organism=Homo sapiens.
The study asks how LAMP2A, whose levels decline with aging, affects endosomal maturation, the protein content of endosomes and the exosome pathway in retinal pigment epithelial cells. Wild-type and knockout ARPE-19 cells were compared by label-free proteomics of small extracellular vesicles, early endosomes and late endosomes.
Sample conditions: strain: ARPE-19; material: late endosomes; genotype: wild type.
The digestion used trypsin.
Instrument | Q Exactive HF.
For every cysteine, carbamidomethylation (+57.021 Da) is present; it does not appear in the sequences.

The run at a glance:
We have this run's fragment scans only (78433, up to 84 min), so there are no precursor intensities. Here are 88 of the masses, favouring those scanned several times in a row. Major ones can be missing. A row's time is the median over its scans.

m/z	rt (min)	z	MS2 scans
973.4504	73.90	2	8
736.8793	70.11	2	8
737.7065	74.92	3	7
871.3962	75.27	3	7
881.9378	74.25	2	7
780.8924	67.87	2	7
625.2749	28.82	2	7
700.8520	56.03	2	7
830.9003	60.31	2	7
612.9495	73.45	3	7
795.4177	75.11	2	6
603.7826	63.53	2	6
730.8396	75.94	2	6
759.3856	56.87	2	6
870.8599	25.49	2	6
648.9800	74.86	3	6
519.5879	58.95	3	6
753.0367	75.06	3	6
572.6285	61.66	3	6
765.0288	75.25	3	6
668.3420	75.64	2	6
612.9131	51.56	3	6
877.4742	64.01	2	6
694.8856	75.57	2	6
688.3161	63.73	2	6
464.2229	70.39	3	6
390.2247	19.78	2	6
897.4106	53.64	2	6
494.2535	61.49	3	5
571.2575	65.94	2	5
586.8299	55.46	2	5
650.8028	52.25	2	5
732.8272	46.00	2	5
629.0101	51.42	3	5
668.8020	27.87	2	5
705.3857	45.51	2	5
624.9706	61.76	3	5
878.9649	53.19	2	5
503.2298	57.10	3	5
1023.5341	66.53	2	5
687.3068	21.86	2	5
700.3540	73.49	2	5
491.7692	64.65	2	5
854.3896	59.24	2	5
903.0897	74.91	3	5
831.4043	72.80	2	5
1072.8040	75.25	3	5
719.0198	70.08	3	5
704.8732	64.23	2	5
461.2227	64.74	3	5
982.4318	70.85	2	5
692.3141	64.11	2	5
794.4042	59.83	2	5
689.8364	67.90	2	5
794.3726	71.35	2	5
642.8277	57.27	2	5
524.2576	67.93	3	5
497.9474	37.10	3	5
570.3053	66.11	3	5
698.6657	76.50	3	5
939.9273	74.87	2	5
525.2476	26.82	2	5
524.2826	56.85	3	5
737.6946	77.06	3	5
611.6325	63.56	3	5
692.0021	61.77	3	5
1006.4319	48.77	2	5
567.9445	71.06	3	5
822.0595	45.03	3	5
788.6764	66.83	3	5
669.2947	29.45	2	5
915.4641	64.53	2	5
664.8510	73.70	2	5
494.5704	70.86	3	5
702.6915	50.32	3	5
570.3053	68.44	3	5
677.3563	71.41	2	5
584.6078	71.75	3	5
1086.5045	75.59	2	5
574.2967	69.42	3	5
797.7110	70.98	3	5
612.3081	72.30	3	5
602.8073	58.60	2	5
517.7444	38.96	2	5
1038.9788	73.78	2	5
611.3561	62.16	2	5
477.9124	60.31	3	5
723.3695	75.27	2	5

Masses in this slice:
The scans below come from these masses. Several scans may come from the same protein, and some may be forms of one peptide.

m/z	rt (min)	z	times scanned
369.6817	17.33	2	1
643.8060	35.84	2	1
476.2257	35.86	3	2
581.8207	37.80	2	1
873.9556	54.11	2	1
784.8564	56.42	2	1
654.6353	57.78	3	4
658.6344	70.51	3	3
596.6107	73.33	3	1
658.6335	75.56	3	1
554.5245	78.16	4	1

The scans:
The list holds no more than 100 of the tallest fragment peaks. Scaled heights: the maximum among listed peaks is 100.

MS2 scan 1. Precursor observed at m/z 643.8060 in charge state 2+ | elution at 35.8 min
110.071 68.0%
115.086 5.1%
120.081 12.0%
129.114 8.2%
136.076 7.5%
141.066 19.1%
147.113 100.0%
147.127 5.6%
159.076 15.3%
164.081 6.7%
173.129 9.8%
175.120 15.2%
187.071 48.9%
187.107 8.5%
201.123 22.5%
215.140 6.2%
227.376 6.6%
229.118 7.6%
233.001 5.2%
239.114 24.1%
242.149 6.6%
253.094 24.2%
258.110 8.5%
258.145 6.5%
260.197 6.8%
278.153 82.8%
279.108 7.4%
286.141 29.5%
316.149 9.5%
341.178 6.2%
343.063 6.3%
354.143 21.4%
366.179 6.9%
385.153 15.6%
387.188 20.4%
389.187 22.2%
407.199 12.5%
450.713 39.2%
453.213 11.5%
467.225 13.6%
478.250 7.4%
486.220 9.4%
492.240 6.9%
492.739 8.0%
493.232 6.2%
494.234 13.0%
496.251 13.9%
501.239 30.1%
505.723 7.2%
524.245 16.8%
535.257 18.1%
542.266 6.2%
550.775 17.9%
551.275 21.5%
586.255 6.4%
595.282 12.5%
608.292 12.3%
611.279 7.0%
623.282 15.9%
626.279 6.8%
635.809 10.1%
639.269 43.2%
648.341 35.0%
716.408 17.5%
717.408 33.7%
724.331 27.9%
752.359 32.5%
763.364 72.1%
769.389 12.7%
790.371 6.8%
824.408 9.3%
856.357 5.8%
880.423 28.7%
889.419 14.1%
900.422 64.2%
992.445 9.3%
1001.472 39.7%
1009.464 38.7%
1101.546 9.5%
Fragment matches: 147.113 = y1; 278.153 = y2; 407.199 = y3; 535.257 = y4; 648.341 = y5; 763.364 = y6; 900.422 = y7; 450.713 = y7 2+; 1001.472 = y8; 501.239 = y8 2+; 550.775 = y9 2+; 608.292 = y10 2+; 187.071 = b2; 286.141 = b3; 387.188 = b4; 524.245 = b5; 639.269 = b6; 752.359 = b7; 880.423 = b8; 1009.464 = b9; 389.187 = y3-H2O; 492.240 = y8-H2O 2+; 542.266 = y9-NH3 2+; 992.445 = b9-NH3; 159.076 = a2; 258.145 = a3; 496.251 = a5; 611.279 = a6; 173.129 = int. VT-CO; 201.123 = int. VT; 229.118 = int. DL; 239.114 = int. TH; 242.149 = int. LQ; 253.094 = int. HD; 258.110 = int. QE; 316.149 = int. DVT; 354.143 = int. THD; 366.179 = int. HDL; 453.213 = int. DVTH; 467.225 = int. THDL; 486.220 = int. DLQE; 494.234 = int. HDLQ; 110.071 = imm. H; 492.739 = y8-H2O 2+ 13C; 551.275 = y9 2+ 13C
Top candidate: ADVTHDLQEMK (high)

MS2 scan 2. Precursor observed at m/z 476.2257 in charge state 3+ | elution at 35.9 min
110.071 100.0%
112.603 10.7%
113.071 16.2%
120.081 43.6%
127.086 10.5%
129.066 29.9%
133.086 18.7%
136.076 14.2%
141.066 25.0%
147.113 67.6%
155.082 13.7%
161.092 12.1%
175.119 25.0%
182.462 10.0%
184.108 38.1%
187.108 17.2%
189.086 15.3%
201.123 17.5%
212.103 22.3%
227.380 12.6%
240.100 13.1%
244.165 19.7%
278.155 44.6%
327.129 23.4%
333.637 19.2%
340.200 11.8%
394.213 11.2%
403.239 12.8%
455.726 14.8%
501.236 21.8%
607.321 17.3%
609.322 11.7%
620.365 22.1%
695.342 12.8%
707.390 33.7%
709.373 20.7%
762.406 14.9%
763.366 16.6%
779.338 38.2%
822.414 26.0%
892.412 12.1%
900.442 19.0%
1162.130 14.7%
Fragment matches: 147.113 = y1; 278.155 = y2; 763.366 = y6; 900.442 = y7; 501.236 = y8 2+; 327.129 = b4; 779.338 = b8; 892.412 = b9; 141.066 = b2-H2O; 212.103 = b3-H2O; 201.123 = int. VT; 110.071 = imm. H
Top candidate: GTAD(-h2o)VTHDLQEMK (low); GT(-h2o)ADVTHDLQEMK (low)

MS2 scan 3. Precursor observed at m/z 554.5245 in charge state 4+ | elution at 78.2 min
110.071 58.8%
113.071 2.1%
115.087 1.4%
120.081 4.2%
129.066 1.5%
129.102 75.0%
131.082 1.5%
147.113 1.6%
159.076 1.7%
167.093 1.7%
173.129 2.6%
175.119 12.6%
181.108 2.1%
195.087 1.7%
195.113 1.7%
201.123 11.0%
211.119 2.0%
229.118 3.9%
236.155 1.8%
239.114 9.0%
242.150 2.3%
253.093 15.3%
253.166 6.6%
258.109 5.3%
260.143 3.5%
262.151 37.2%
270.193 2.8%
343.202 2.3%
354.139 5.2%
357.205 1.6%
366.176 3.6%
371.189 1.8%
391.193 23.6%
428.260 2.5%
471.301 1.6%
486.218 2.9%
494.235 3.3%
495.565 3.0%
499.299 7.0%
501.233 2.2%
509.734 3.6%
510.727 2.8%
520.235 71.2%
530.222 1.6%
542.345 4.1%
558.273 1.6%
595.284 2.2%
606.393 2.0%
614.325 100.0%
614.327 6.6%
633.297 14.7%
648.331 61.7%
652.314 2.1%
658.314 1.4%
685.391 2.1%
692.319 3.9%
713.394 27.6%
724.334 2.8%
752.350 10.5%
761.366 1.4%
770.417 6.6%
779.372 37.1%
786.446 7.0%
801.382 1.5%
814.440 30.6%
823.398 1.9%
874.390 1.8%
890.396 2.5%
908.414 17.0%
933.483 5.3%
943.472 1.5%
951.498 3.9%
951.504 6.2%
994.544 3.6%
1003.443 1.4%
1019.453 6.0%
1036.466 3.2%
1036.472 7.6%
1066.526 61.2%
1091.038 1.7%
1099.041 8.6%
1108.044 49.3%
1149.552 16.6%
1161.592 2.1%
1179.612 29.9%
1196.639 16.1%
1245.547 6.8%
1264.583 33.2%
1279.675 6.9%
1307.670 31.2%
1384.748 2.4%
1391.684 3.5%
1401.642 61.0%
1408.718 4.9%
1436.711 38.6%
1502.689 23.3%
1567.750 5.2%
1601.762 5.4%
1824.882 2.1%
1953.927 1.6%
Fragment matches: 175.119 = y1; 262.151 = y2; 391.193 = y3; 520.235 = y4; 648.331 = y5; 779.372 = y6; 908.414 = y7; 1036.472 = y8; 1149.552 = y9; 1264.583 = y10; 1401.642 = y11; 1502.689 = y12; 1601.762 = y13; 801.382 = y13 2+; 270.193 = b2; 428.260 = b4; 499.299 = b5; 614.325 = b6; 713.394 = b7; 814.440 = b8; 951.498 = b9; 1066.526 = b10; 1179.612 = b11; 1307.670 = b12; 1436.711 = b13; 1567.750 = b14; 1824.882 = b16; 1953.927 = b17; 761.366 = y6-H2O; 890.396 = y7-H2O; 1019.453 = y8-NH3; 509.734 = y8-H2O 2+; 692.319 = y11-H2O 2+; 253.166 = b2-NH3; 933.483 = b9-H2O; 1161.592 = b11-H2O; 471.301 = a5; 786.446 = a8; 1279.675 = a12; 1408.718 = a13; 1108.044 = parent 2+; 131.082 = int. GT-CO; 159.076 = int. GT; 173.129 = int. VT-CO; 201.123 = int. VT; 211.119 = int. TH-CO; 229.118 = int. DL; 239.114 = int. TH; 242.150 = int. LQ; 253.093 = int. HD; 258.109 = int. QE; 260.143 = int. MK; 354.139 = int. THD; 366.176 = int. HDL; 486.218 = int. DLQE; 494.235 = int. HDLQ; 110.071 = imm. H
Top candidate: LRGTADVTHDLQEMKEESR (high)

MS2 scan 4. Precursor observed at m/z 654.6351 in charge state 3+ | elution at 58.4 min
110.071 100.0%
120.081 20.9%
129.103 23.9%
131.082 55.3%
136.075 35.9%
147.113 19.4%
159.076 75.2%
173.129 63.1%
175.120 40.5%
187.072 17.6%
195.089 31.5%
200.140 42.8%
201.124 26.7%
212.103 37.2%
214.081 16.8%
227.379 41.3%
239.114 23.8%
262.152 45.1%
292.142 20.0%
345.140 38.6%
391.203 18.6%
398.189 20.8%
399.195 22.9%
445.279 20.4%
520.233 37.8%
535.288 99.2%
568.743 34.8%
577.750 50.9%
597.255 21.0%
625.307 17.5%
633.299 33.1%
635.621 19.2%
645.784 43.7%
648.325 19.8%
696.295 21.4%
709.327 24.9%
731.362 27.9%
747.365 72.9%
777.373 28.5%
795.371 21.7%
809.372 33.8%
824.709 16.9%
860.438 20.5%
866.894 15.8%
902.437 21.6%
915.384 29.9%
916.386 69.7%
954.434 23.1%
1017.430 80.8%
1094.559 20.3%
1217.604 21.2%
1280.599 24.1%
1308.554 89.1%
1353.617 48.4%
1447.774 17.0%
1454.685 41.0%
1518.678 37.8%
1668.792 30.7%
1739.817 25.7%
Relative to scan 3, this peptide measures about 253.19 Da lighter. Shared peaks include scan 3's y1, y2, y4 and y5.
Fragment matches: 175.120 = y1; 262.152 = y2; 520.233 = y4; 648.325 = y5; 795.371 = y6; 398.189 = y6 2+; 1280.599 = y10; 709.327 = y11 2+; 1518.678 = y12; 809.372 = y13 2+; 866.894 = y14 2+; 159.076 = b2; 345.140 = b4; 1454.685 = y12-CH4SO; 1668.792 = y14-CH4SO; 1739.817 = y15-CH4SO; 212.103 = b3-H2O; 131.082 = a2; 633.299 = parent-CH4SO 3+; 110.071 = imm. H
Top candidate: GTADVTHDLQEM(ox)KEESR (high)

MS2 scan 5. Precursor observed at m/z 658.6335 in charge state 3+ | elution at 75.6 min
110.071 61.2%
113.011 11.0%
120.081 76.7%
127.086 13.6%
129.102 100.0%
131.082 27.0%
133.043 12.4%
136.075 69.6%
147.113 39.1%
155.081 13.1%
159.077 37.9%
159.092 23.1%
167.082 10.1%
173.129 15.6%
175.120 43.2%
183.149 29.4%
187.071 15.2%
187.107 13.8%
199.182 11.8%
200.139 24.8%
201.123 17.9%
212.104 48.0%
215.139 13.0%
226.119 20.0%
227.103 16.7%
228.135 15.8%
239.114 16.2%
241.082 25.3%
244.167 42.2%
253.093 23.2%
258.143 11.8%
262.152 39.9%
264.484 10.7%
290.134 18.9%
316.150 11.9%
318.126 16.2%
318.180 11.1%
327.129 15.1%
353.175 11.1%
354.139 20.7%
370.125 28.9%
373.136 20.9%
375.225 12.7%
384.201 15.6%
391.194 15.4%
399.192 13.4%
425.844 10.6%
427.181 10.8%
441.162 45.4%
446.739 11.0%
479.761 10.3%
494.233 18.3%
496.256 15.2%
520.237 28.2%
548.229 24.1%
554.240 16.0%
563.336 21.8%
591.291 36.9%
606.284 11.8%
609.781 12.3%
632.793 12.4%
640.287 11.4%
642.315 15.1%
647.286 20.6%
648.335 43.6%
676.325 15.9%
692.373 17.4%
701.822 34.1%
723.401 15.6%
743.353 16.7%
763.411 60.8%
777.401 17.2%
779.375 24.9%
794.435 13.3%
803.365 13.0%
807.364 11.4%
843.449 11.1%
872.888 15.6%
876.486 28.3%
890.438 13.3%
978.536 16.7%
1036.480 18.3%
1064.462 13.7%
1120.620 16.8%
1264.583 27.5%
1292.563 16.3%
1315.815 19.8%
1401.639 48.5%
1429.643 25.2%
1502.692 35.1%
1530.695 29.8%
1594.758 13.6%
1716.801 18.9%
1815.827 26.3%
Fragment matches: 175.120 = y1; 262.152 = y2; 391.194 = y3; 520.237 = y4; 648.335 = y5; 779.375 = y6; 1036.480 = y8; 1264.583 = y10; 632.793 = y10 2+; 1401.639 = y11; 1530.695 = y12; 872.888 = y14 2+; 1815.827 = y15; 159.077 = b2; 212.104 = b3-H2O; 327.129 = b4-H2O; 131.082 = a2; 494.233 = int. HDLQ; 110.071 = imm. H
Top candidate: GTADVT(fo)HDLQEMKEESR (low); (fo)-GTADVTHDLQEMKEESR (very low)

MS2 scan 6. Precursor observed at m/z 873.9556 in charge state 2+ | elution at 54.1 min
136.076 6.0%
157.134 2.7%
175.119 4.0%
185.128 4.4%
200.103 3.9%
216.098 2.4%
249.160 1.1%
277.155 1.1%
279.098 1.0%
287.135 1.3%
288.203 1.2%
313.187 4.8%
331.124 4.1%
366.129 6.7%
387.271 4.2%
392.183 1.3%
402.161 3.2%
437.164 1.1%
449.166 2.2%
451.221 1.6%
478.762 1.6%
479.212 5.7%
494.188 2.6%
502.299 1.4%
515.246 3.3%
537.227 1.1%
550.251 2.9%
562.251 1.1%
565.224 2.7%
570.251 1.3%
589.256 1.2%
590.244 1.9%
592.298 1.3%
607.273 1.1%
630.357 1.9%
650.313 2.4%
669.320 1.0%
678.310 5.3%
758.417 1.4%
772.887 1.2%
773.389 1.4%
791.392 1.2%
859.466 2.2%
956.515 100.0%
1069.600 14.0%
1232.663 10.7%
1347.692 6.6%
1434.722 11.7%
Fragment matches: 175.119 = y1; 288.203 = y2; 387.271 = y3; 502.299 = y4; 630.357 = y5; 758.417 = y6; 859.466 = y7; 956.515 = y8; 478.762 = y8 2+; 1069.600 = y9; 1232.663 = y10; 1347.692 = y11; 1434.722 = y12; 185.128 = b2; 313.187 = b3; 515.246 = b5; 678.310 = b6; 791.392 = b7; 772.887 = y13-H2O 2+; 773.389 = b7-H2O; 157.134 = a2; 650.313 = a6; 200.103 = int. AQ; 216.098 = int. QS; 249.160 = int. YI-CO; 277.155 = int. YI; 279.098 = int. DY; 287.135 = int. AQS; 331.124 = int. QSD; 366.129 = int. SDY; 392.183 = int. DYI; 402.161 = int. AQSD; 479.212 = int. SDYI; 494.188 = int. QSDY; 570.251 = int. PTQQD; 669.320 = int. PTQQDV; 136.076 = imm. Y
Top candidate: IAQSDYIPTQQDVLR (high)

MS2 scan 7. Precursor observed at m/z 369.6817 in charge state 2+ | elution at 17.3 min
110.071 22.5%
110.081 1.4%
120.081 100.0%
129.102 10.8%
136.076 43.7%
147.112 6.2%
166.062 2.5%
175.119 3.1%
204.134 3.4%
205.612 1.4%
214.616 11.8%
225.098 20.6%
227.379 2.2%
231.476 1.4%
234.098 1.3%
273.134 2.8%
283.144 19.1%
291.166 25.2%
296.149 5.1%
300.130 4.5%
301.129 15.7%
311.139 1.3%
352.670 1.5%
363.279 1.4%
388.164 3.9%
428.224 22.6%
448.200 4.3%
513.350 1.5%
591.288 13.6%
Fragment matches: 147.112 = y1; 204.134 = y2; 291.166 = y3; 448.200 = b4; 129.102 = y1-H2O
Top candidate: M(ox)SGRSGK (fairly high)

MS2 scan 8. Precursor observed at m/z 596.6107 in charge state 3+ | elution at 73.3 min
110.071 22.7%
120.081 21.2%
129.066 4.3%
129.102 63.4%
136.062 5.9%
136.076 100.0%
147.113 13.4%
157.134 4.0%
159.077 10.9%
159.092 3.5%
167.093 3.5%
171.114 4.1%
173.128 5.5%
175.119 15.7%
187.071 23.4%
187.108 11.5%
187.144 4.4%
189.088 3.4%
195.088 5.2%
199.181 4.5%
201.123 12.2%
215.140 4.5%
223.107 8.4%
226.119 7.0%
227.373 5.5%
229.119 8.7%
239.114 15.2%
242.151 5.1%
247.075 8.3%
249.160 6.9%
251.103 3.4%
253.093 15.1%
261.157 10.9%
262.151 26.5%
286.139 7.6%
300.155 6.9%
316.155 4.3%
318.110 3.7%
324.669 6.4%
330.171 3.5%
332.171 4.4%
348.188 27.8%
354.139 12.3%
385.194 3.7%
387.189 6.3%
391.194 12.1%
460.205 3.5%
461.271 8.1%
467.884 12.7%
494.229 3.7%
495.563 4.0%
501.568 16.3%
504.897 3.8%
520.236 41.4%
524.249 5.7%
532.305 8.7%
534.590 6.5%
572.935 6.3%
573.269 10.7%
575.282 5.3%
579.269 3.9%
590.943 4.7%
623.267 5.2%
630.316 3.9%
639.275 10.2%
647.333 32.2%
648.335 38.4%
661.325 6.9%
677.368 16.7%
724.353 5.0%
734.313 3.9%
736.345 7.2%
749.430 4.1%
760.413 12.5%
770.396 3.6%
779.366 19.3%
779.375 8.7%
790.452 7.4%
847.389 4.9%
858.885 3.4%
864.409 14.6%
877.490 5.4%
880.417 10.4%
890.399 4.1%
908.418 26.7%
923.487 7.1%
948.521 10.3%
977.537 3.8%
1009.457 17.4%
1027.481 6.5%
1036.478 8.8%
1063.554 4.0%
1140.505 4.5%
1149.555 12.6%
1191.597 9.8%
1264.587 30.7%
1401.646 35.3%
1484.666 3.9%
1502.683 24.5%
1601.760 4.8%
Relative to scan 3, this peptide measures about 427.26 Da lighter. Recurring here: scan 3's y6, y7, y8, y9, y10, y11, y12 and y13. Shifted by that mass: that scan's b6 to 187.071 (b2 here), b7 to 286.139 (b3 here), b8 to 387.189 (b4 here), b9 to 524.249 (b5 here), b10 to 639.275 (b6 here).
Fragment matches: 175.119 = y1; 262.151 = y2; 391.194 = y3; 520.236 = y4; 648.335 = y5; 324.669 = y5 2+; 779.375 = y6; 908.418 = y7; 1036.478 = y8; 1149.555 = y9; 575.282 = y9 2+; 1264.587 = y10; 1401.646 = y11; 1502.683 = y12; 501.568 = y12 3+; 1601.760 = y13; 534.590 = y13 3+; 858.885 = y14 2+; 572.935 = y14 3+; 187.071 = b2; 286.139 = b3; 387.189 = b4; 524.249 = b5; 639.275 = b6; 880.417 = b8; 1009.457 = b9; 1140.505 = b10; 630.316 = y5-H2O; 316.155 = y5-NH3 2+; 890.399 = y7-H2O; 1484.666 = y12-H2O; 159.077 = a2; 590.943 = parent-NH3 3+; 354.139 = int. THD; 110.071 = imm. H; 573.269 = y14 3+ 13C
Top candidate: ADVTHDLQEMKEESR (high)

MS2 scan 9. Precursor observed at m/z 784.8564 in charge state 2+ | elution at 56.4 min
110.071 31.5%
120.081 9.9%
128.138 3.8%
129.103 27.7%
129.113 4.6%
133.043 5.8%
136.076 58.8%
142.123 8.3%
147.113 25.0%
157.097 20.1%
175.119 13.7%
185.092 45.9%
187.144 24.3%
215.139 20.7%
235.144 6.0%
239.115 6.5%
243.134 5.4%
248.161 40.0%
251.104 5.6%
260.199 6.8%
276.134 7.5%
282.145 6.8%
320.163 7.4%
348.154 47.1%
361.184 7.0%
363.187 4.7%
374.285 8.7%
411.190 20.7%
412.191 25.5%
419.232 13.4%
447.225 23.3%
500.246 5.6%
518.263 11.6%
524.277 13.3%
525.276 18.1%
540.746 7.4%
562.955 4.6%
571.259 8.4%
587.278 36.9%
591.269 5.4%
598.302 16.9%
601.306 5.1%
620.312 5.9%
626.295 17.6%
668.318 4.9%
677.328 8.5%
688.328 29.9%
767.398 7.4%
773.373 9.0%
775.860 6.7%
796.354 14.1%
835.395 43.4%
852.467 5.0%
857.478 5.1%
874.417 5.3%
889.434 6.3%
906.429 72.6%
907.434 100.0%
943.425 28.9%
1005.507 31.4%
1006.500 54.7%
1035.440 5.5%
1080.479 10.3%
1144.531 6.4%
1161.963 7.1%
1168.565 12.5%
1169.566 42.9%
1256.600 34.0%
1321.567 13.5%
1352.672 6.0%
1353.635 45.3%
Fragment matches: 147.113 = y1; 248.161 = y2; 363.187 = y3; 348.154 = y6 2+; 796.354 = y7; 943.425 = y8; 1080.479 = y9; 540.746 = y9 2+; 243.134 = b2; 626.295 = b5; 773.373 = b6; 874.417 = b7; 1321.567 = b11; 129.103 = y1-H2O; 215.139 = a2; 598.302 = a5; 775.860 = parent-H2O 2+; 110.071 = imm. H; 120.081 = imm. F; 133.043 = imm. C(cam); 136.076 = imm. Y
Top candidate: EIYT(-h2o)HFTCATDTK (low); E(-h2o)IYTHFTCATDTK (very low)

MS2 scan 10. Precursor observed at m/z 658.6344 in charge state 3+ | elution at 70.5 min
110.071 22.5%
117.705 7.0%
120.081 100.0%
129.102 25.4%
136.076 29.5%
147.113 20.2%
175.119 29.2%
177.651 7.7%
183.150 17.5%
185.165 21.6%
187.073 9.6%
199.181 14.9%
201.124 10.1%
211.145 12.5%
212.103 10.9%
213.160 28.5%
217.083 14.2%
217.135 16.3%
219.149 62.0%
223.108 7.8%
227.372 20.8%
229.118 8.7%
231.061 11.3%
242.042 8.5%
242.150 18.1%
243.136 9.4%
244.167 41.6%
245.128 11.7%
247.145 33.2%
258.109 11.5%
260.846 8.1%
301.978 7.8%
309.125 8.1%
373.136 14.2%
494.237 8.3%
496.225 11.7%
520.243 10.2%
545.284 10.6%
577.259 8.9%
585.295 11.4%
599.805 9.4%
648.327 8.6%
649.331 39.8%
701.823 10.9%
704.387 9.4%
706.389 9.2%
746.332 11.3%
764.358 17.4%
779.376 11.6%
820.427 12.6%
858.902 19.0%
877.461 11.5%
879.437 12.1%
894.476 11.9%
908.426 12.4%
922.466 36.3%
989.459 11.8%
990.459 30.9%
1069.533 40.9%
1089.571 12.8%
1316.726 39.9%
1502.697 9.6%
Relative to scan 4, the neutral mass is about 12.00 Da heavier. Recurring here: scan 4's y1, y4 and y5.
Fragment matches: 175.119 = y1; 520.243 = y4; 648.327 = y5; 779.376 = y6; 908.426 = y7; 1502.697 = y12; 858.902 = y14 2+; 187.073 = b2; 258.109 = b3; 373.136 = b4; 245.128 = y2-NH3; 110.071 = imm. H
Top candidate: (fo)-GTADVTHDLQEMKEESR (medium); GT(fo)ADVTHDLQEMKEESR (very low)

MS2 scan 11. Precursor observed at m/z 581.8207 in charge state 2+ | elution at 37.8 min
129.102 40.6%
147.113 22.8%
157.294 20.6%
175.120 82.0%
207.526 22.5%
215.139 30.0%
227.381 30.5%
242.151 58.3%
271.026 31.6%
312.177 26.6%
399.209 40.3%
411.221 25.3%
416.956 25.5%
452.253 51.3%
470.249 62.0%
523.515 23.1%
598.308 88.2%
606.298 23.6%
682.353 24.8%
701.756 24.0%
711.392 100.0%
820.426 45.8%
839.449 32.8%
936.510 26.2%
Fragment matches: 175.120 = y1; 312.177 = y2; 399.209 = y3; 470.249 = y4; 598.308 = y5; 711.392 = y6; 839.449 = y7; 452.253 = b4; 411.221 = y7-H2O 2+; 242.151 = int. LQ
Top candidate: (pyro)-QVLQLQASHR (high)

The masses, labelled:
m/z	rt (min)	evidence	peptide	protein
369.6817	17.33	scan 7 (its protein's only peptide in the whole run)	M(ox)SGRSGK	MACROH2A2 (rests on one peptide)
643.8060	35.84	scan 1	ADVTHDLQEMK	SLC2A1
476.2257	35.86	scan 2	GTAD(-h2o)VTHDLQEMK (site uncertain)	SLC2A1
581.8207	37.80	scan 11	(pyro)-QVLQLQASHR	RRBP1
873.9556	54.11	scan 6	IAQSDYIPTQQDVLR	GNAI2
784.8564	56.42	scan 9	EIYT(-h2o)HFTCATDTK (only a guess)	GNAI2 (or a close relative), if the peptide is right
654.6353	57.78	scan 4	GTADVTHDLQEM(ox)KEESR	SLC2A1
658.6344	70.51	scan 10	(fo)-GTADVTHDLQEMKEESR (site uncertain)	SLC2A1
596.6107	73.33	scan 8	ADVTHDLQEMKEESR	SLC2A1
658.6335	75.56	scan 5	GTADVT(fo)HDLQEMKEESR (only a guess)	SLC2A1, if the peptide is right
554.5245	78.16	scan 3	LRGTADVTHDLQEMKEESR	SLC2A1

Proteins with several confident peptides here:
- Scans 1, 2, 3, 4, 8 and 10: 5 peptides of Solute carrier family 2, facilitated glucose transporter member 1 (SLC2A1, P11166). These scans cover residues 231-249 of its 492 residues. Scan 5 may belong here too.